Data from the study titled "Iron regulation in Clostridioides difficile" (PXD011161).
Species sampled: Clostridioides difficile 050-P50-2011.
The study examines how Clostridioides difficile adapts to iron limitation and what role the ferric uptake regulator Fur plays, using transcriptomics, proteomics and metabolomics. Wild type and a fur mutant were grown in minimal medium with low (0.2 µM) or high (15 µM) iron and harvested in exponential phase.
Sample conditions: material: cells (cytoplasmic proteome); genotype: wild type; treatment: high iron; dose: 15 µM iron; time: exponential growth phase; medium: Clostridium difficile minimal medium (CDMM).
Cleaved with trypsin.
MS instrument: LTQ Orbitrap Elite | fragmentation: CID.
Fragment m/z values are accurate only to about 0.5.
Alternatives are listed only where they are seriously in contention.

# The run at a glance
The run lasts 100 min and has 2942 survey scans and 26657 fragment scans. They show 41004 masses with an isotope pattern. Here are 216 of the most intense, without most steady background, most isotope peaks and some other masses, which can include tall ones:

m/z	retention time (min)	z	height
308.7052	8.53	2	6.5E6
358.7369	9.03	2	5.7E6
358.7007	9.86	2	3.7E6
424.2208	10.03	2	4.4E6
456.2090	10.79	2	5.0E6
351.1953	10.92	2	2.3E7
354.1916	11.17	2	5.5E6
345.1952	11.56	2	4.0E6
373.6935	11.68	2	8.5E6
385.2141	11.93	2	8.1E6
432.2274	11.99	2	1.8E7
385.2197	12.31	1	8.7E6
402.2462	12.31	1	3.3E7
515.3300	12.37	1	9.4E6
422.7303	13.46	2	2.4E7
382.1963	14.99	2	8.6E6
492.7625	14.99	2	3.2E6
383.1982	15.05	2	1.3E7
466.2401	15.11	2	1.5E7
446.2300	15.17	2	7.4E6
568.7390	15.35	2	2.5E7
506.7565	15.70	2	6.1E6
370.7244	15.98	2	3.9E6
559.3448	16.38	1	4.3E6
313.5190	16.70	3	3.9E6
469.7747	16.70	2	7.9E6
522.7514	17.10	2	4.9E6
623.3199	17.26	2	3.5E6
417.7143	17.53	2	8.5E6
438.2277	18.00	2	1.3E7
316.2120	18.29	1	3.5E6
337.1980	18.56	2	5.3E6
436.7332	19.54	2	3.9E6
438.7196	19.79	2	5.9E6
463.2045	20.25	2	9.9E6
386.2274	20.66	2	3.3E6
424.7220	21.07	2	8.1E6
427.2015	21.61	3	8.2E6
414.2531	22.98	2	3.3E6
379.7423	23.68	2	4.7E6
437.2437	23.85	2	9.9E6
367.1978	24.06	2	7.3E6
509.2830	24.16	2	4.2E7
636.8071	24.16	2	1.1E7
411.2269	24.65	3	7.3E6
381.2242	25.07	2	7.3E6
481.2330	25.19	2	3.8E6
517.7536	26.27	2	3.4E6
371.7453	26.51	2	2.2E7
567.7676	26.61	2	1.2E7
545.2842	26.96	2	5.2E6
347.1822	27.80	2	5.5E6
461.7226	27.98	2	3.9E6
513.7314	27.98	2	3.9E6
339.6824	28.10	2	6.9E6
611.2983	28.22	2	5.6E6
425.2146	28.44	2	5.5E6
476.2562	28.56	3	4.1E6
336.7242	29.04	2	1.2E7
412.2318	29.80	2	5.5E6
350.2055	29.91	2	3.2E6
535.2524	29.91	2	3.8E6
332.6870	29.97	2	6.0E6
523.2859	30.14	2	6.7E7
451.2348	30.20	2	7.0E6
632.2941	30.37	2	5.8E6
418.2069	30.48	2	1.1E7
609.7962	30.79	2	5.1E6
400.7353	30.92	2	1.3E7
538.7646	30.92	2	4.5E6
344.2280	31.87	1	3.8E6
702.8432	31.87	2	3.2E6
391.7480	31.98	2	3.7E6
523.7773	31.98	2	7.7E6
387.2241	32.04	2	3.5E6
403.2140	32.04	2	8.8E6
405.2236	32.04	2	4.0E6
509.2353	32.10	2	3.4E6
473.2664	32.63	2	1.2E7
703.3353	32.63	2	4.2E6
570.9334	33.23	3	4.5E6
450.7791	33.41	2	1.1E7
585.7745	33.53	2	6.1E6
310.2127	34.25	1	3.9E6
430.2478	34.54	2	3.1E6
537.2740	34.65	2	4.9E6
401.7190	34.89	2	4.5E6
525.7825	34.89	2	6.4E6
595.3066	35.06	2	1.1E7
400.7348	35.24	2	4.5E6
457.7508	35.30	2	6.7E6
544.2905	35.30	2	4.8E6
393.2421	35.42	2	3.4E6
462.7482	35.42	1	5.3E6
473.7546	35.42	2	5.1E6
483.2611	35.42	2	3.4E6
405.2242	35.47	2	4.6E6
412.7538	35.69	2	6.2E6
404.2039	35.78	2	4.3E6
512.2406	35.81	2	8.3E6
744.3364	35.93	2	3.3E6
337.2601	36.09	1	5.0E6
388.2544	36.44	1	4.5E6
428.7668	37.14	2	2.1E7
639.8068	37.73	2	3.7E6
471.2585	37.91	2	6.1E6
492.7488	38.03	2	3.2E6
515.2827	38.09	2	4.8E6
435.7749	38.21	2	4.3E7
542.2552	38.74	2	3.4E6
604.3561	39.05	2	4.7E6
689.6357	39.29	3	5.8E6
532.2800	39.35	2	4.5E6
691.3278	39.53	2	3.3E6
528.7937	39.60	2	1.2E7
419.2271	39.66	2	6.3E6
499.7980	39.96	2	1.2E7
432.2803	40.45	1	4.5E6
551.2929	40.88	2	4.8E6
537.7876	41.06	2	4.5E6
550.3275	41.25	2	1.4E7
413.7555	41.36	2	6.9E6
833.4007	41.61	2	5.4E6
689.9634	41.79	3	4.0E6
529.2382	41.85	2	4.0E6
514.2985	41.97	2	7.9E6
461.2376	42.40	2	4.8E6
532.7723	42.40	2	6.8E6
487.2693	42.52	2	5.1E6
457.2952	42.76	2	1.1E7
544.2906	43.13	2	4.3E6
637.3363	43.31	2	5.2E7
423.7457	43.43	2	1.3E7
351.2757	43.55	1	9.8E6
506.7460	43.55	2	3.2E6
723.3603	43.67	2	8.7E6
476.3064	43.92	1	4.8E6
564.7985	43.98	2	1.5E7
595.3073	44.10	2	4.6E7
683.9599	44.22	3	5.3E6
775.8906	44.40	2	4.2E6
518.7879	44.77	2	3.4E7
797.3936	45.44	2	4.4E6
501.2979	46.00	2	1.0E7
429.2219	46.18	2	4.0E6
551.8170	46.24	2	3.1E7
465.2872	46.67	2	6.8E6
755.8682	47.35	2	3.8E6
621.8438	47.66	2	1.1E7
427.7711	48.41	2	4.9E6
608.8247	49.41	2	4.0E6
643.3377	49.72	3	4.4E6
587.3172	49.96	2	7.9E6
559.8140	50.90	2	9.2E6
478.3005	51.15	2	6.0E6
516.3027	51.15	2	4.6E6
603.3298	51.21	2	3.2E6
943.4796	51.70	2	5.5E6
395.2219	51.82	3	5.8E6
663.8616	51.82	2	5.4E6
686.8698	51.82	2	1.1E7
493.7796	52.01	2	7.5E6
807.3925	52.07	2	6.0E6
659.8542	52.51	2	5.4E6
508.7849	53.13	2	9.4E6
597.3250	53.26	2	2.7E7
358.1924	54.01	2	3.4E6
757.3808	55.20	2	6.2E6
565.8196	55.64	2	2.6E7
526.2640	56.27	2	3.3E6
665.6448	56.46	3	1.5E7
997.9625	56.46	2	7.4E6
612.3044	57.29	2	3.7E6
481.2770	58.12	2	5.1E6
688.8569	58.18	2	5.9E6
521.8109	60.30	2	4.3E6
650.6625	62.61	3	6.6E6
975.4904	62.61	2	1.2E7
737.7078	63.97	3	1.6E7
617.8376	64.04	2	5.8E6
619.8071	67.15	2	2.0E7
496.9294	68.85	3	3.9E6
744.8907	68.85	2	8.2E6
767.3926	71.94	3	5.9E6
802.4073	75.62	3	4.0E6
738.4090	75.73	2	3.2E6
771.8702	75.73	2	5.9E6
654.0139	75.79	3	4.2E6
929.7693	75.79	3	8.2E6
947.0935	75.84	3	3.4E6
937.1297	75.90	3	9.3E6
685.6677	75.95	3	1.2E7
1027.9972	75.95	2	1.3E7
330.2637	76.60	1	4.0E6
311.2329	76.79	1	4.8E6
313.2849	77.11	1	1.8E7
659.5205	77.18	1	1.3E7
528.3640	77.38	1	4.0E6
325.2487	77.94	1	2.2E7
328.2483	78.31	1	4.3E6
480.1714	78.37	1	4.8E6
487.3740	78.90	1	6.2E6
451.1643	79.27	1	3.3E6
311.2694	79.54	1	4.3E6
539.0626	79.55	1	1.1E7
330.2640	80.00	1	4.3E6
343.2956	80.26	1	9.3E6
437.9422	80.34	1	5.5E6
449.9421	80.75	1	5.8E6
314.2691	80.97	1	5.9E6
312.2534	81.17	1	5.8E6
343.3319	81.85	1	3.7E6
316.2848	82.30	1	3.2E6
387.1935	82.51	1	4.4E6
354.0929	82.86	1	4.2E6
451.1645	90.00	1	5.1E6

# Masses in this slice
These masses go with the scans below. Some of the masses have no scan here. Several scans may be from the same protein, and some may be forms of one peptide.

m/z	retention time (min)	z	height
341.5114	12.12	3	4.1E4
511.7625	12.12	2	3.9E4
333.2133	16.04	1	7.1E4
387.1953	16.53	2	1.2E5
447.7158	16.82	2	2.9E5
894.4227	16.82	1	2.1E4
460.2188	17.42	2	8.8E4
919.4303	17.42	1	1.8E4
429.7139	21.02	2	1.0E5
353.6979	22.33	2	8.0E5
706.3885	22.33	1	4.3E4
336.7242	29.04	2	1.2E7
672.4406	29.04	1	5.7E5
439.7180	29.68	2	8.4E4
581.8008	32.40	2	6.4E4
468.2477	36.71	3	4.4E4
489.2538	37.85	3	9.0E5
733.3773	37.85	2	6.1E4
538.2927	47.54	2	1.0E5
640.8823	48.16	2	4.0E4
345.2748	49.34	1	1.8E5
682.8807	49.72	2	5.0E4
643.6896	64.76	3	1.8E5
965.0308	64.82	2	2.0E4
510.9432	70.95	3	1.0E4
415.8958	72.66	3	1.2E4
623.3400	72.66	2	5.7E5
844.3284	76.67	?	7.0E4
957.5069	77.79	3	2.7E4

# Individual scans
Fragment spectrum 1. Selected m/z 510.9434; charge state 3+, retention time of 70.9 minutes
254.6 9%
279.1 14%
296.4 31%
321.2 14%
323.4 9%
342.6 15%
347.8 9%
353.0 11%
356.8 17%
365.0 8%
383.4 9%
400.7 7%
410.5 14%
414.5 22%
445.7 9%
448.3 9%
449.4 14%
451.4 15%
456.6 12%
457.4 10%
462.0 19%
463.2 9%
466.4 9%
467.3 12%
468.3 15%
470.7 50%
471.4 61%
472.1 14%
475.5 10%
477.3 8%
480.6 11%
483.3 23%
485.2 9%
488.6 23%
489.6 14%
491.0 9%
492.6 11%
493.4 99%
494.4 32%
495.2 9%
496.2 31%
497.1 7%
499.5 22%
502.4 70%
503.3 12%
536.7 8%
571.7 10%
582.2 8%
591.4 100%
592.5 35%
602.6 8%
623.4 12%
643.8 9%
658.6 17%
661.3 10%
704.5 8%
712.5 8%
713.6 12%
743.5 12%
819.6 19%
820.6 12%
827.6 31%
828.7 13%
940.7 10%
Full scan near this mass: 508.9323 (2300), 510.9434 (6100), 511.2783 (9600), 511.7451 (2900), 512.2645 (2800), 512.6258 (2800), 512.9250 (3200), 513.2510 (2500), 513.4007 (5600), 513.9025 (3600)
Marked peaks: 591.4 y5, 296.4 y5²⁺, 704.5 y6 +I, 353.0 y6²⁺, 819.6 y7 +D, 410.5 y7²⁺, 502.4 y9²⁺ +LA, 712.5 b6, 356.8 b6²⁺, 827.6 b7 +D, 414.5 b7²⁺, 940.7 b8 +I, 470.7 b8²⁺, 623.4 y11²⁺ or b5-H2O, 592.5 y5 13C, 820.6 y7 13C, 828.7 b7 13C
Suggested sequence: ERLELADIPEAFK
Chance of being right: 99%
Source protein: Ion-translocating oxidoreductase complex subunit A (rsxA, A0A031WIA2)

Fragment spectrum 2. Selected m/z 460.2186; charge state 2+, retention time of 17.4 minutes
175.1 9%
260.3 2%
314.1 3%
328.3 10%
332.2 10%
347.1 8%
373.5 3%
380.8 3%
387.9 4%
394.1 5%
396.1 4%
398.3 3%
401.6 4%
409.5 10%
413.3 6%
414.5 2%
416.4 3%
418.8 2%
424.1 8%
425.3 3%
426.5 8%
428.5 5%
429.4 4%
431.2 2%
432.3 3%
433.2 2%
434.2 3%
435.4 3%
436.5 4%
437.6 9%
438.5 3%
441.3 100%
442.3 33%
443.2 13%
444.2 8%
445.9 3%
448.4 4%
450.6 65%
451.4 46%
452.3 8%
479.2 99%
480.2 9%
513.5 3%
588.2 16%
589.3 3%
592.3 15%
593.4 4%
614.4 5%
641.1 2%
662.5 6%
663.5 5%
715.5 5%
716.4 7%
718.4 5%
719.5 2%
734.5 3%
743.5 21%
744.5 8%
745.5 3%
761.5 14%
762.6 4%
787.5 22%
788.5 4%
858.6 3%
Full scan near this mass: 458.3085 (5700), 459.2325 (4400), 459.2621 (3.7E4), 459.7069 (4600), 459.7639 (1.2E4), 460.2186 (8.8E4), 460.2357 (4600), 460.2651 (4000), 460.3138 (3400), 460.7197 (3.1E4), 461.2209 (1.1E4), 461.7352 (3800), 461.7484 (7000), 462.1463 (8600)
Marked peaks: 332.2 y3 +QAN, 479.2 y4 +M[+15.9949], 592.3 y5 +I, 734.5 y7 +AA, 328.3 b4, 441.3 b5 +I, 588.2 b6 +M[+15.9949], 716.4 b7 +Q, 787.5 b8 +A, 314.1 y3-H2O, 413.3 a5, 442.3 b5 13C, 480.2 y4 13C, 589.3 b6 13C, 593.4 y5 13C, 788.5 b8 13C
Suggested sequence: GQAAIM[+15.9949]QAN
Chance of being right: 99%
Source protein: Transporter, Major Facilitator Superfamily (MFS) (dtpT_2, A0AB74R4Q3)

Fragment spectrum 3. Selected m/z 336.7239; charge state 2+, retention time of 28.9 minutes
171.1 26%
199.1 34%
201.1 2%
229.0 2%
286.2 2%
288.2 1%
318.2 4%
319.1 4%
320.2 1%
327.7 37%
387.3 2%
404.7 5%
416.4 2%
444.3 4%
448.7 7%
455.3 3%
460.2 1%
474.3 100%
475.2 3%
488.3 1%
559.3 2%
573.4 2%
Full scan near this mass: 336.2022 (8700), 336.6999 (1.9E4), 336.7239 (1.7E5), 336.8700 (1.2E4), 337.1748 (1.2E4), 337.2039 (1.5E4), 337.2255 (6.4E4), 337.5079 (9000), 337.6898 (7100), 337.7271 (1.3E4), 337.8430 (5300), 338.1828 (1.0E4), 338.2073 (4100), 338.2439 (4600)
Marked peaks: 474.3 y5, 573.4 y6 +V, 199.1 b2 +VV, 455.3 b5 +GAK, 171.1 a2, 327.7 p-H2O²⁺, 475.2 y5 13C
Suggested sequence: VVGAKAK
Chance of being right: 95%
Source protein: Nucleoside hydrolase, IUNH family (iunH, A0AAX3H2G3)

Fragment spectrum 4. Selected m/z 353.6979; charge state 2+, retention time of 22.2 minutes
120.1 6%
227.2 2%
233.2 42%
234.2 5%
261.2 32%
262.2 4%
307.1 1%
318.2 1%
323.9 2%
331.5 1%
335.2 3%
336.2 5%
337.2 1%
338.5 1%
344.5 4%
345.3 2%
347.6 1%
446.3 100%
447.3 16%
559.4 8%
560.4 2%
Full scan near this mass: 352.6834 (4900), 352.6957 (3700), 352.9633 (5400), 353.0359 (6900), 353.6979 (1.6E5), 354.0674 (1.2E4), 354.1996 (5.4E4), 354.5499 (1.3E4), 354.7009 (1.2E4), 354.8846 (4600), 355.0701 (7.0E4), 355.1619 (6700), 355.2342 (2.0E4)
Marked peaks: 446.3 y5, 559.4 y6 +L, 261.2 b2 +FL, 318.2 b3 +G, 233.2 a2, 447.3 y5 13C
Suggested sequence: FLGNAGK
Chance of being right: 98%
Source protein: Transporter, Major Facilitator Superfamily (MFS) (dtpT_2, A0AB74R4Q3)

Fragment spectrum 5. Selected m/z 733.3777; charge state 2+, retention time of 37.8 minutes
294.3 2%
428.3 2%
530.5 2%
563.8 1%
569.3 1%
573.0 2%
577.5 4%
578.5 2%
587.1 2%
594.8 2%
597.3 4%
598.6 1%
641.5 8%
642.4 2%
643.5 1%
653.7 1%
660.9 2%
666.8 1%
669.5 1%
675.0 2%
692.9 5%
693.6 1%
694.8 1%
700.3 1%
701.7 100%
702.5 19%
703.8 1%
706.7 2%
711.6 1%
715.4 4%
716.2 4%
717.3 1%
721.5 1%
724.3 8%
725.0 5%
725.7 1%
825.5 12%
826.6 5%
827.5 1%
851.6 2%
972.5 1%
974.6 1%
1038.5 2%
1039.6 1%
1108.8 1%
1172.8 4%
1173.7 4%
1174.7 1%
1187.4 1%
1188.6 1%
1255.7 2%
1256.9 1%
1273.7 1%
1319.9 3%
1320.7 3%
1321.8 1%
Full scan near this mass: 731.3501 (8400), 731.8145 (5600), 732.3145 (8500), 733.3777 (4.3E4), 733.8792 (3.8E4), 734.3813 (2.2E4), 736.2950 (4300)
Marked peaks: 294.3 y2 +FK, 641.5 y5 +M[+15.9949]SL, 1038.5 y9, 825.5 b8, 1172.8 b11 +M[+15.9949]SL, 1319.9 b12 +F, 642.4 y5 13C, 826.6 b8 13C, 1039.6 y9 13C, 1173.7 b11 13C, 1320.7 b12 13C
Suggested sequence: LASRPQGDM[+15.9949]SLFK
Chance of being right: 99%
Source protein: Transporter, Major Facilitator Superfamily (MFS) (dtpT_2, A0AB74R4Q3)

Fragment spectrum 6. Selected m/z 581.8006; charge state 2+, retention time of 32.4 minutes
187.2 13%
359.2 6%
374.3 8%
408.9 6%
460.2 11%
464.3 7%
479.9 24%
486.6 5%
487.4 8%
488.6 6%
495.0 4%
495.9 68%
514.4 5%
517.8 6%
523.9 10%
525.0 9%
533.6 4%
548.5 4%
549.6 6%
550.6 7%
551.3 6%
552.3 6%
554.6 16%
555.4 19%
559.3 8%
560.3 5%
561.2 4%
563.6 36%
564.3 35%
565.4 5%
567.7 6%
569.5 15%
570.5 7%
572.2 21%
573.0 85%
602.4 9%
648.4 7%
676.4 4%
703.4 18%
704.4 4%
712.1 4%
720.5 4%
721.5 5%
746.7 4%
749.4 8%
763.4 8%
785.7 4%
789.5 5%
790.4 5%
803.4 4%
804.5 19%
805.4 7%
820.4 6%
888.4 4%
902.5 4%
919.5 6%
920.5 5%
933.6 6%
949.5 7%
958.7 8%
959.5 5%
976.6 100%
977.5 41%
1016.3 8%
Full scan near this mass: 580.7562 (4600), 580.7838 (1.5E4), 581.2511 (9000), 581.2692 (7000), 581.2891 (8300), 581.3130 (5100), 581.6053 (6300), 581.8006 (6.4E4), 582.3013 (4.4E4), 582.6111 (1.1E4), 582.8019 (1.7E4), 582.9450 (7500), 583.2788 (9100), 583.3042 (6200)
Marked peaks: 374.3 y3 +VQK, 487.4 y4 +I, 602.4 y5 +D, 703.4 y6 +T, 804.5 y7 +T, 919.5 y8 +D, 976.6 y9 +G, 187.2 b2 +SV, 359.2 b4 +GD, 460.2 b5 +T, 676.4 b7 +TD, 789.5 b8 +I, 888.4 b9 +V, 902.5 y8-NH3, 479.9 y9-H2O²⁺, 573.0 p-H2O²⁺, 704.4 y6 13C, 805.4 y7 13C, 977.5 y9 13C
Suggested sequence: SVGDTTDIVQK
Chance of being right: 99%
Source protein: Histidine--tRNA ligase (hisS, Q183H5)

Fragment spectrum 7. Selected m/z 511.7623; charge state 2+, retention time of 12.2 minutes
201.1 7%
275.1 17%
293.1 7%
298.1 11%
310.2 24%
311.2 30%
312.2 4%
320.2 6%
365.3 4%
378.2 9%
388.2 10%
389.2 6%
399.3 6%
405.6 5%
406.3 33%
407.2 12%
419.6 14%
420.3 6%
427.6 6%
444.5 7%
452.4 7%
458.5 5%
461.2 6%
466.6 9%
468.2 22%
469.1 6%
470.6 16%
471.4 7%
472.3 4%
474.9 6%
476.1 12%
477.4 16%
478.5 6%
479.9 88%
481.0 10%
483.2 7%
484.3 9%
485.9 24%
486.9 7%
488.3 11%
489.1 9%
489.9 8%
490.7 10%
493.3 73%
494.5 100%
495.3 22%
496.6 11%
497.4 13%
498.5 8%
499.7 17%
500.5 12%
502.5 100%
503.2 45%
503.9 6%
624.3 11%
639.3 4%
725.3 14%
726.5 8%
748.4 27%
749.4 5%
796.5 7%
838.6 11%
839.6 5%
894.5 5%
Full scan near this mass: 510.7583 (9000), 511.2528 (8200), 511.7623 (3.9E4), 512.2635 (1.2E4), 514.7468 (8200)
Marked peaks: 275.1 y2 +KK, 624.3 y5 +SM[+15.9949]D, 725.3 y6 +T, 838.6 y7 +L, 419.6 y7²⁺, 298.1 b3 +SPL, 399.3 b4 +T, 748.4 b7 +SM[+15.9949]D, 468.2 b5-H2O or y8²⁺, 502.5 p-H2O²⁺, 749.4 b7 13C, 839.6 y7 13C
Suggested sequence: SPLTSM[+15.9949]DKK
Chance of being right: 98%
Source protein: Transporter, Major Facilitator Superfamily (MFS) (dtpT_2, A0AB74R4Q3)

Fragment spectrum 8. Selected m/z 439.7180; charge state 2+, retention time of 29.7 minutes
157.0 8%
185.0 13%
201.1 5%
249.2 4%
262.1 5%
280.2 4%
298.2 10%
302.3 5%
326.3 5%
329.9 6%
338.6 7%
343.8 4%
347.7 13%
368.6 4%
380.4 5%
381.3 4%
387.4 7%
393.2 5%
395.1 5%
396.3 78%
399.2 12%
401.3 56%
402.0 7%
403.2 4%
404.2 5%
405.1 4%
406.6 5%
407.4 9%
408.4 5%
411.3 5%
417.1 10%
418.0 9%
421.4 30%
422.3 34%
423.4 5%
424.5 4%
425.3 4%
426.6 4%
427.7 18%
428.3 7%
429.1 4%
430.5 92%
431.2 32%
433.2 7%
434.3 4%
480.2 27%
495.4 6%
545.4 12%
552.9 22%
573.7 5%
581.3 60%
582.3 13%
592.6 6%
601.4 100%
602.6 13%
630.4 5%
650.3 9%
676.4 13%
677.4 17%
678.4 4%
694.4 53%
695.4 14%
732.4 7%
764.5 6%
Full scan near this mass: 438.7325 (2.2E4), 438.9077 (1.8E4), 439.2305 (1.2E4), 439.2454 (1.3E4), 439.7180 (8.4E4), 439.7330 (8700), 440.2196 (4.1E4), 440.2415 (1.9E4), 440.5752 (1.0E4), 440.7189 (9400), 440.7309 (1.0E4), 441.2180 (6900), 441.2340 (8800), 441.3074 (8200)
Compared with scan 7, this peptide measures about 144.09 Da lighter. Shared peaks include that scan's b3 and b4. Moved by the same mass, divided by the ion's charge: scan 7's y5 to 480.2 (y4 here), y6 to 581.3 (y5 here), y7 to 694.4 (y6 here), y7²⁺ to 347.7 (y6²⁺ here).
Marked peaks: 262.1 y2 +DK, 393.2 y3 +M, 480.2 y4 +S, 581.3 y5 +T, 694.4 y6 +L, 347.7 y6²⁺, 396.3 y7²⁺ +P, 185.0 b2 +SP, 298.2 b3 +L, 399.2 b4 +T, 732.4 b7 +SMD, 676.4 y6-H2O, 280.2 b3-H2O, 430.5 p-H2O²⁺, 582.3 y5 13C, 695.4 y6 13C
Suggested sequence: SPLTSMDK
Chance of being right: 99%
Source protein: Transporter, Major Facilitator Superfamily (MFS) (dtpT_2, A0AB74R4Q3)

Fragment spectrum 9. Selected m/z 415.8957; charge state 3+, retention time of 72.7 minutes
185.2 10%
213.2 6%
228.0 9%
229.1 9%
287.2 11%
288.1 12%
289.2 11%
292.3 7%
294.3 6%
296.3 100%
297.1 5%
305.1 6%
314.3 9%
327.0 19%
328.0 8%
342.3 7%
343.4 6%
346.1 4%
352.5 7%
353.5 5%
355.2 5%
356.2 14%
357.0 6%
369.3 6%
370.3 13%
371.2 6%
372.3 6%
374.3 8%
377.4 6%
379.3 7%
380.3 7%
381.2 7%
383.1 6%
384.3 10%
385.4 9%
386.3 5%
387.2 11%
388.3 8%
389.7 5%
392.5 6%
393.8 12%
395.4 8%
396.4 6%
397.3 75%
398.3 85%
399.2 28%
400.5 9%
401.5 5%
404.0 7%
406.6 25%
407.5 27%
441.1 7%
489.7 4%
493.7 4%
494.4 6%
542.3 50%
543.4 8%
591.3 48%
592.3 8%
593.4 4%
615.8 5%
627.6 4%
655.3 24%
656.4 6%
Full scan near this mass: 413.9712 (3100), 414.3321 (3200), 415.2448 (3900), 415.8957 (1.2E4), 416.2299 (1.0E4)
Relative to scan 1, the neutral mass is about 285.14 Da lighter. Shared peaks include scan 1's y5 and y5²⁺. Shifted by that mass: scan 1's b7 to 542.3 (b5 here), b8 to 655.3 (b6 here).
Marked peaks: 294.3 y2 +FK, 591.3 y5 +PEA, 296.3 y5²⁺, 356.2 b3 +LEL, 542.3 b5 +AD, 655.3 b6 +I, 543.4 b5 13C, 592.3 y5 13C, 656.4 b6 13C
Suggested sequence: LELADIPEAFK
Chance of being right: 95%
Source protein: Ion-translocating oxidoreductase complex subunit A (rsxA, A0A031WIA2)

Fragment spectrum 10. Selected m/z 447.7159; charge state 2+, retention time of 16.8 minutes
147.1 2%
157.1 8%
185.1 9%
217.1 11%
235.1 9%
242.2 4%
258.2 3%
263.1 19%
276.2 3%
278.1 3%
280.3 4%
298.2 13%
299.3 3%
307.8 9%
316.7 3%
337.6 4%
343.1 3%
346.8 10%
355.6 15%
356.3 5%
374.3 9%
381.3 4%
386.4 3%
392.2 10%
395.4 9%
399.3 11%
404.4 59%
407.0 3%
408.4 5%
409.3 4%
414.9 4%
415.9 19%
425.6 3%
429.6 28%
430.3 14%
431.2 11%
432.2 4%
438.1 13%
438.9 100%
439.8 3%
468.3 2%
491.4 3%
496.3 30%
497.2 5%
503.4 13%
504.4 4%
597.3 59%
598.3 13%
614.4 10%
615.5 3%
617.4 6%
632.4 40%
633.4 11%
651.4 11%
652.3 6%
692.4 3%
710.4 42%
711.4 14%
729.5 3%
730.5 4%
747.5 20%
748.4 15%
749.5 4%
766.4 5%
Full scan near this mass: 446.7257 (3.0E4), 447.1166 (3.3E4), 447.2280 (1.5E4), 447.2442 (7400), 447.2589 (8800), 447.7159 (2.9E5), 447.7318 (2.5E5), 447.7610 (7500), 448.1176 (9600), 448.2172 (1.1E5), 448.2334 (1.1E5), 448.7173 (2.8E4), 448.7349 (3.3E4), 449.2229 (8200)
Compared with scan 8, this peptide measures about 16.00 Da heavier. Shared peaks include scan 8's b2, b3 and b4. Shifted by that mass, divided by the ion's charge: that scan's y4 to 496.3, y5 to 597.3, y6 to 710.4, y6²⁺ to 355.6, y7²⁺ to 404.4.
Marked peaks: 147.1 y1 +K, 496.3 y4 +SM[+15.9949]D, 597.3 y5 +T, 710.4 y6 +L, 355.6 y6²⁺, 404.4 y7²⁺ +P, 185.1 b2 +SP, 298.2 b3 +L, 399.3 b4 +T, 392.2 y3-NH3, 692.4 y6-H2O, 280.3 b3-H2O, 381.3 b4-H2O, 468.3 b5-H2O, 157.1 a2, 438.9 p-H2O²⁺, 497.2 y4 13C, 598.3 y5 13C, 711.4 y6 13C
Suggested sequence: SPLTSM[+15.9949]DK
Chance of being right: 99%
Source protein: Transporter, Major Facilitator Superfamily (MFS) (dtpT_2, A0AB74R4Q3)

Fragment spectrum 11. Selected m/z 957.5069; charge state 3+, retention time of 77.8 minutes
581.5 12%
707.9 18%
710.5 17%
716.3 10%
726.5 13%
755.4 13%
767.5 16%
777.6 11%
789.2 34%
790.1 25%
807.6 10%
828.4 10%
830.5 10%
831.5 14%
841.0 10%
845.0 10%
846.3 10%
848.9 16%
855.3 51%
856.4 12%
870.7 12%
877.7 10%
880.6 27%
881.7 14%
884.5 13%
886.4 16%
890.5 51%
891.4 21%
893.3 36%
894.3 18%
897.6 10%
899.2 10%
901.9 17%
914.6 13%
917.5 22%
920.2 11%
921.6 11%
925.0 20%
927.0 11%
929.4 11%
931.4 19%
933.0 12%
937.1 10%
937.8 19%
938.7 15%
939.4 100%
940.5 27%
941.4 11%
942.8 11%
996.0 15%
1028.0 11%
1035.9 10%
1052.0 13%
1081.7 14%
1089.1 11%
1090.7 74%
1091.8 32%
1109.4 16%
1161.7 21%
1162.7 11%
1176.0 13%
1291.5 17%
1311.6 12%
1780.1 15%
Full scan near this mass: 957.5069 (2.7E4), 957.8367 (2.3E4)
Marked peaks: 710.5 y6, 767.5 y7 +G, 880.6 y8 +I, 1090.7 y10 +PI, 1161.7 y11 +A, 581.5 y11²⁺, 855.3 b16²⁺, 1780.1 b17 +A, 890.5 b17²⁺, 939.4 b18²⁺ +P, 996.0 b19²⁺ +I, 1109.4 b22²⁺ +IGG, 884.5 b9-NH3, 707.9 b14-H2O²⁺, 881.7 y8 13C, 1091.8 y10 13C, 1162.7 y11 13C
Suggested sequence: GQAAIM[+15.9949]QANLVAFTYLAPIIGGYISDR at M+1
Chance of being right: 90%
Source protein: Transporter, Major Facilitator Superfamily (MFS) (dtpT_2, A0AB74R4Q3)

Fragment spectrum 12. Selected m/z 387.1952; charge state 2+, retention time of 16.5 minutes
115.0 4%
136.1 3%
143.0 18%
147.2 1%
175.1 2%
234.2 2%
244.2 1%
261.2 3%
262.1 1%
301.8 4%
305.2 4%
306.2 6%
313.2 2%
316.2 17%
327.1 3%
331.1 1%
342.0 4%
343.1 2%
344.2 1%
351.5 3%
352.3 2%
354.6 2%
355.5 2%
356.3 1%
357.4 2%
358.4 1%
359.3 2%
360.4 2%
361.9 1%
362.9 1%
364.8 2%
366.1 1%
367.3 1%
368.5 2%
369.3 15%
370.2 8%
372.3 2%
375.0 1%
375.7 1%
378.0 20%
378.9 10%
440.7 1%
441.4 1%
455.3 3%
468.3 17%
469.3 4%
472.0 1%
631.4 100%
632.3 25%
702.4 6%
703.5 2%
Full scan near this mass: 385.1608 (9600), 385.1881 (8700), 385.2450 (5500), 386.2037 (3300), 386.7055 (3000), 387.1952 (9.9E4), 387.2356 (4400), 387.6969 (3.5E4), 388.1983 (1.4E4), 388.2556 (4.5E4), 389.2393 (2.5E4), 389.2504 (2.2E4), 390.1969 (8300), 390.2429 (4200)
Marked peaks: 305.2 y3 +ASK, 468.3 y4 +Y, 631.4 y5 +Y, 316.2 y5²⁺, 702.4 y6 +A, 143.0 b2 +AA, 306.2 b3 +Y, 469.3 b4 +Y, 115.0 a2, 378.0 p-H2O²⁺, 136.1 imm(Y), 632.3 y5 13C, 703.5 y6 13C
Suggested sequence: AAYYASK
Chance of being right: 80%
Could also be: AAYYSAK (20%)
The evidence is split between these peptides.
Source protein: Transporter, Major Facilitator Superfamily (MFS) (dtpT_2, A0AB74R4Q3), if the peptide is right

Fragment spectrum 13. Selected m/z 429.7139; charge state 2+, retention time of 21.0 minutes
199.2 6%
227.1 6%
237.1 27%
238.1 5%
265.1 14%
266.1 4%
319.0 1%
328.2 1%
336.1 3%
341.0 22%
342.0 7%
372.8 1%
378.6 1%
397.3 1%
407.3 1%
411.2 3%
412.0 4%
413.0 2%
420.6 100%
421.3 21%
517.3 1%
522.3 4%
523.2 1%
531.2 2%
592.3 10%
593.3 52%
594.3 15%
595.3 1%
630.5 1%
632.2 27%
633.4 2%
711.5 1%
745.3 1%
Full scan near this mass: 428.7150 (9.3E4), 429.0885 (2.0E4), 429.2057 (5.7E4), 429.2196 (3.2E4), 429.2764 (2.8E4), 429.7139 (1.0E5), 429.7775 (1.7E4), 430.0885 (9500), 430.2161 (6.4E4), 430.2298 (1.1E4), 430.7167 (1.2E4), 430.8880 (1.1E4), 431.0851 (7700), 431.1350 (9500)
Marked peaks: 632.2 y5, 227.1 b2 +EP, 199.2 a2, 420.6 p-H2O²⁺, 633.4 y5 13C
Suggested sequence: EPDEQIK
Chance of being right: 65%
Source protein: Hydrolase, HAD superfamily, IA subfamily (SAMEA1710456_01970, A0AAX3H023), if the peptide is right

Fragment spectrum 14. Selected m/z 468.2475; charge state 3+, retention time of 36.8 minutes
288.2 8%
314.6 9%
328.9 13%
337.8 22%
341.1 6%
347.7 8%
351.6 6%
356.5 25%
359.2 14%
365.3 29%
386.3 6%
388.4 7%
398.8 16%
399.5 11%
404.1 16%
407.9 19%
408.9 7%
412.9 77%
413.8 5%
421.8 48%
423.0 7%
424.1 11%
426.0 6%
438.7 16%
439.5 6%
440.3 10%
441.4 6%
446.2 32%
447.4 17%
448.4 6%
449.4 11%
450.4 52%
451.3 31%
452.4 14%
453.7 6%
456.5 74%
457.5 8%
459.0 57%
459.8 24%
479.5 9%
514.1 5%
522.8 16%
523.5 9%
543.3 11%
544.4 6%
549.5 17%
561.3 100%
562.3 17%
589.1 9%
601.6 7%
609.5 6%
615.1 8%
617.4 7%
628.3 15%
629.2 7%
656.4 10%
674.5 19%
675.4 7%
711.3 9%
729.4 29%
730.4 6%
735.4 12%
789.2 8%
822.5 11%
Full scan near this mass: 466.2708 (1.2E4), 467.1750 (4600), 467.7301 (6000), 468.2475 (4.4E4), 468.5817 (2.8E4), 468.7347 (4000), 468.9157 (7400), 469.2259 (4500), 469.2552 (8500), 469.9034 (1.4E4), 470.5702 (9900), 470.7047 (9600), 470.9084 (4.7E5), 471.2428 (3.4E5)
Marked peaks: 288.2 y2 +LR, 359.2 y3 +A, 446.2 y4 +S, 561.3 y5 +D, 674.5 y6 +L, 337.8 y6²⁺, 388.4 y7²⁺ +T, 628.3 b5, 729.4 b6 +T, 365.3 b6²⁺, 421.8 b7²⁺ +L, 479.5 b8²⁺ +D, 522.8 b9²⁺ +S, 615.1 b11²⁺ +AL, 543.3 y5-H2O, 711.3 b6-H2O, 412.9 b7-H2O²⁺, 549.5 b10-H2O²⁺, 562.3 y5 13C, 629.2 b5 13C, 675.4 y6 13C, 730.4 b6 13C
Suggested sequence: VRENETLDSALR
Chance of being right: 99%
Source protein: Small ribosomal subunit protein bS21 (rpsU, Q182D5)

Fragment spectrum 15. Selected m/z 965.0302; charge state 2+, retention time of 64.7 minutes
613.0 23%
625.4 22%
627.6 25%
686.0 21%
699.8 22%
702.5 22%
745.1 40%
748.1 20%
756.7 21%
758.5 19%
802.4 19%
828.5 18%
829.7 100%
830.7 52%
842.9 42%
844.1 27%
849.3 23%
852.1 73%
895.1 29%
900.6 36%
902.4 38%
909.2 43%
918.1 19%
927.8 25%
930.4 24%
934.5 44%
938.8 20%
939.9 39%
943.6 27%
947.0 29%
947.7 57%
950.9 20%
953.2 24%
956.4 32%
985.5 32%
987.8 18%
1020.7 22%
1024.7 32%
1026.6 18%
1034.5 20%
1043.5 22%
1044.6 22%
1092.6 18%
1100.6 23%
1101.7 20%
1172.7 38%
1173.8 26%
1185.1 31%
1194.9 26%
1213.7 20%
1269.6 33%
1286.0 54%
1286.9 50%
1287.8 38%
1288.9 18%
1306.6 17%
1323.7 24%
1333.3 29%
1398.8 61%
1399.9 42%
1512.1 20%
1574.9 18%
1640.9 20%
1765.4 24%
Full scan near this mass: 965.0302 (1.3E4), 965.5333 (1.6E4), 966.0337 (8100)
Marked peaks: 829.7 y8, 1043.5 y10 +VD, 1172.7 y11 +E, 1399.9 y13 +LN, 852.1 y16²⁺ +ESS, 985.5 b9, 1100.6 b10 +D, 1286.0 b12 +KG, 1398.8 b13 +L, 756.7 b14²⁺ +I, 1640.9 b15 +E, 1026.6 y10-NH3, 625.4 b6-H2O, 956.4 p-H2O²⁺, 830.7 y8 13C, 1101.7 b10 13C, 1173.8 y11 13C
Suggested sequence: IIESSLNEVDKGLIEAAK
Chance of being right: 99%
Source protein: ABC transporter methionine-specific permease (metI, A0AAX3GWW4)

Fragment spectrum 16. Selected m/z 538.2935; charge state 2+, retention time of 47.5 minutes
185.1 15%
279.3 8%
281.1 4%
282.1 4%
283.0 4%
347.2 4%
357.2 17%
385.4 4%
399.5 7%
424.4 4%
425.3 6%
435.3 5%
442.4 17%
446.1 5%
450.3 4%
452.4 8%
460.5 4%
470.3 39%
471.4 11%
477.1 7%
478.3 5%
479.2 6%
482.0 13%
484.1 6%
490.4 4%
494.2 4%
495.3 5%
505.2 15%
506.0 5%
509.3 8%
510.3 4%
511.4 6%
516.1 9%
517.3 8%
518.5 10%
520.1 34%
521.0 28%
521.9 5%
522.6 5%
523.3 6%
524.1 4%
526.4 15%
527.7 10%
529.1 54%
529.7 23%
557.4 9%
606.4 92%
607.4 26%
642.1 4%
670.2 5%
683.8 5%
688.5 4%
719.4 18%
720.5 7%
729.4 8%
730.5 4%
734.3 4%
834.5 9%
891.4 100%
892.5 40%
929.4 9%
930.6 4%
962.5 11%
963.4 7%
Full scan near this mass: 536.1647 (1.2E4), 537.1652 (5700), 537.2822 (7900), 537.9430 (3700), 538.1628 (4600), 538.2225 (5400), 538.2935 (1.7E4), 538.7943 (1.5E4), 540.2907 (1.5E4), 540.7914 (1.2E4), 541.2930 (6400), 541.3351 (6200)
Marked peaks: 509.3 y4, 606.4 y5 +P, 719.4 y6 +L, 834.5 y7 +D, 891.4 y8 +G, 962.5 y9 +A, 482.0 y9²⁺, 185.1 b2 +LA, 357.2 b4 +GD, 470.3 b5 +L, 929.4 b9, 529.1 p-H2O²⁺, 471.4 b5 13C, 607.4 y5 13C, 720.5 y6 13C, 892.5 y8 13C, 930.6 b9 13C, 963.4 y9 13C
Suggested sequence: LAGDLPSFQK
Chance of being right: 99%
Source protein: DMT family transporter (KRQ00_000444, A0A9P4D8E6)

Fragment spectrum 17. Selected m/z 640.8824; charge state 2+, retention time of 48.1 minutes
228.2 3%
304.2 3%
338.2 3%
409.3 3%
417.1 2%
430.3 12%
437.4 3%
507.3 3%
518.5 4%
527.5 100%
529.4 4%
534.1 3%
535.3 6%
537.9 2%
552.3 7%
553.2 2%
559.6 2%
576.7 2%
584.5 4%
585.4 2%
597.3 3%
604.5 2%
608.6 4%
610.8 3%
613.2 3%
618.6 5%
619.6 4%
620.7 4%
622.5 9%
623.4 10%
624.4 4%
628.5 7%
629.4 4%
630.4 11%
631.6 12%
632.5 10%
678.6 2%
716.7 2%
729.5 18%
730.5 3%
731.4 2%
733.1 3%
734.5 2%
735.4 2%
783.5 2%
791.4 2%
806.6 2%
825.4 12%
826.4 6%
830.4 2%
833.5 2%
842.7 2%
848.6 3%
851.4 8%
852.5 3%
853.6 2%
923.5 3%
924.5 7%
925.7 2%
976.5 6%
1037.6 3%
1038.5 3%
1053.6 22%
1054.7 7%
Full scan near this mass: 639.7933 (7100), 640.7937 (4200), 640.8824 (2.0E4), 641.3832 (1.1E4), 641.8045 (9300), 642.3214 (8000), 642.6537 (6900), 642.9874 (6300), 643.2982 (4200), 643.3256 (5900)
Marked peaks: 430.3 y4, 529.4 y5 +V, 630.4 y6 +T, 729.5 y7 +V, 1053.6 y10 +PNI, 527.5 y10²⁺, 228.2 b2 +LN, 552.3 b5 +PNI, 851.4 b8 +VTV, 825.4 y8-NH3, 535.3 b5-NH3, 734.5 b7-H2O, 833.5 b8-H2O, 623.4 a6, 631.6 p-H2O²⁺, 553.2 b5 13C, 730.5 y7 13C, 826.4 y8-NH3 13C, 852.5 b8 13C, 1054.7 y10 13C
Suggested sequence: LNPNIVTVPVSK
Chance of being right: 99%
Source protein: Amino acid amidase (dppA, A0AAX3H2E8)

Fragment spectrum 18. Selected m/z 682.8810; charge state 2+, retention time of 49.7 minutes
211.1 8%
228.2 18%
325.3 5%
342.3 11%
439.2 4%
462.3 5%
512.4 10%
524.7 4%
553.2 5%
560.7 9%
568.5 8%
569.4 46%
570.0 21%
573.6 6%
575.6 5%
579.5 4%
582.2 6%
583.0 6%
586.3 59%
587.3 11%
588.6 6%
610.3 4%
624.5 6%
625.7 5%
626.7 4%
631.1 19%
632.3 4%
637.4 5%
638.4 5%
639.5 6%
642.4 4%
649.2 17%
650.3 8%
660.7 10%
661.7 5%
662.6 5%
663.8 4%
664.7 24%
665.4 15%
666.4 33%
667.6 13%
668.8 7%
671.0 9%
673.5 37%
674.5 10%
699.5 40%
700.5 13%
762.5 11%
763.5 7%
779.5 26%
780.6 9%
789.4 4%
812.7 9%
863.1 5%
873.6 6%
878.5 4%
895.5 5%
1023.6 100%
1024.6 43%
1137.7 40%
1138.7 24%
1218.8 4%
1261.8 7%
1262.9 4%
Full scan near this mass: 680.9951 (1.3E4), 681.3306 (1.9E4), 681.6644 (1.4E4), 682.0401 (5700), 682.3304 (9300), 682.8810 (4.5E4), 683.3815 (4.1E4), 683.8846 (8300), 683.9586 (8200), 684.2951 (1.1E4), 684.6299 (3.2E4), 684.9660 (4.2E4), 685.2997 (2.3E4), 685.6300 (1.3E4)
Marked peaks: 586.3 y5, 699.5 y6 +L, 812.7 y7 +I, 1023.6 y9 +PN, 512.4 y9²⁺, 1137.7 y10 +N, 228.2 b2 +NI, 342.3 b3 +N, 439.2 b4 +P, 553.2 b5 +N, 666.4 b6 +I, 779.5 b7 +L, 1218.8 b11, 211.1 b2-NH3, 325.3 b3-NH3, 762.5 b7-NH3, 569.4 y10²⁺ or y5-NH3, 673.5 p-H2O²⁺, 587.3 y5 13C, 700.5 y6 13C, 763.5 b7-NH3 13C, 780.6 b7 13C, 1024.6 y9 13C, 1138.7 y10 13C
Suggested sequence: NINPNILPENVK
Chance of being right: 99%
Source protein: Amino acid amidase (dppA, A0AAX3H2E8)

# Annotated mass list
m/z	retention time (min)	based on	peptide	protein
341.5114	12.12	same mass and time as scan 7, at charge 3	SPLTSM[+15.9949]DKK	Transporter, Major Facilitator Superfamily (MFS) (A0AB74R4Q3)
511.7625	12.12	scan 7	SPLTSM[+15.9949]DKK	Transporter, Major Facilitator Superfamily (MFS) (A0AB74R4Q3)
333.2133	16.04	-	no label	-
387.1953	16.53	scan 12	AAYYASK (uncertain)	Transporter, Major Facilitator Superfamily (MFS) (A0AB74R4Q3), if the peptide is right
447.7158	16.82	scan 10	SPLTSM[+15.9949]DK	Transporter, Major Facilitator Superfamily (MFS) (A0AB74R4Q3)
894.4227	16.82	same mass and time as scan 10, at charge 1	SPLTSM[+15.9949]DK	Transporter, Major Facilitator Superfamily (MFS) (A0AB74R4Q3)
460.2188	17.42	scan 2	GQAAIM[+15.9949]QAN	Transporter, Major Facilitator Superfamily (MFS) (A0AB74R4Q3)
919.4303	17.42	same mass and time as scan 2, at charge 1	GQAAIM[+15.9949]QAN	Transporter, Major Facilitator Superfamily (MFS) (A0AB74R4Q3)
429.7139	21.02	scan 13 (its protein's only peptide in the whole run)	EPDEQIK (uncertain)	Hydrolase, HAD superfamily, IA subfamily (A0AAX3H023), if the peptide is right (rests on one peptide)
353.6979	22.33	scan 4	FLGNAGK	Transporter, Major Facilitator Superfamily (MFS) (A0AB74R4Q3)
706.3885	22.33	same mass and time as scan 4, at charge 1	FLGNAGK	Transporter, Major Facilitator Superfamily (MFS) (A0AB74R4Q3)
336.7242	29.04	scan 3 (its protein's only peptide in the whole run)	VVGAKAK	iunH (rests on one peptide)
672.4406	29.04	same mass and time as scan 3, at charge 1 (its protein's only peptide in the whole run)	VVGAKAK	iunH (rests on one peptide)
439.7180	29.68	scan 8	SPLTSMDK	Transporter, Major Facilitator Superfamily (MFS) (A0AB74R4Q3)
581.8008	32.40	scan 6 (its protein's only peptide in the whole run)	SVGDTTDIVQK	hisS (rests on one peptide)
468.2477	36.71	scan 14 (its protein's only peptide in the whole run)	VRENETLDSALR	rpsU (rests on one peptide)
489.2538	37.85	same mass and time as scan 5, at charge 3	LASRPQGDM[+15.9949]SLFK	Transporter, Major Facilitator Superfamily (MFS) (A0AB74R4Q3)
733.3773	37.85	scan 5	LASRPQGDM[+15.9949]SLFK	Transporter, Major Facilitator Superfamily (MFS) (A0AB74R4Q3)
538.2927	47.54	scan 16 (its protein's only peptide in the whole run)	LAGDLPSFQK	DMT family transporter (A0A9P4D8E6) (rests on one peptide)
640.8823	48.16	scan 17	LNPNIVTVPVSK	dppA
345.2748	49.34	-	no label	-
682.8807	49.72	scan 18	NINPNILPENVK	dppA
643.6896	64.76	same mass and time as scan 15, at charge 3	IIESSLNEVDKGLIEAAK	metI
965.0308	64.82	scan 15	IIESSLNEVDKGLIEAAK	metI
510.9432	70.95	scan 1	ERLELADIPEAFK	rsxA
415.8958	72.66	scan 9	LELADIPEAFK	rsxA
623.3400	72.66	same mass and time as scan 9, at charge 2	LELADIPEAFK	rsxA
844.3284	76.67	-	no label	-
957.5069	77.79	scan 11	GQAAIM[+15.9949]QANLVAFTYLAPIIGGYISDR at M+1	Transporter, Major Facilitator Superfamily (MFS) (A0AB74R4Q3)

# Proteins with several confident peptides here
- Scans 1 and 9: 2 peptides of Ion-translocating oxidoreductase complex subunit A (rsxA, A0A031WIA2). These scans cover residues 154-166 of its 191 residues.
- Scans 2, 4, 5, 7, 8, 10 and 11: 6 peptides of Transporter, Major Facilitator Superfamily (MFS) (dtpT_2, A0AB74R4Q3). These scans cover residues 54-80, 205-211, 229-237 and 307-319 of its 451 residues. Scan 12 may belong here too.
- Scans 17 and 18: 2 peptides of Amino acid amidase (dppA, A0AAX3H2E8). These scans cover residues 65-76 and 166-177 of its 264 residues.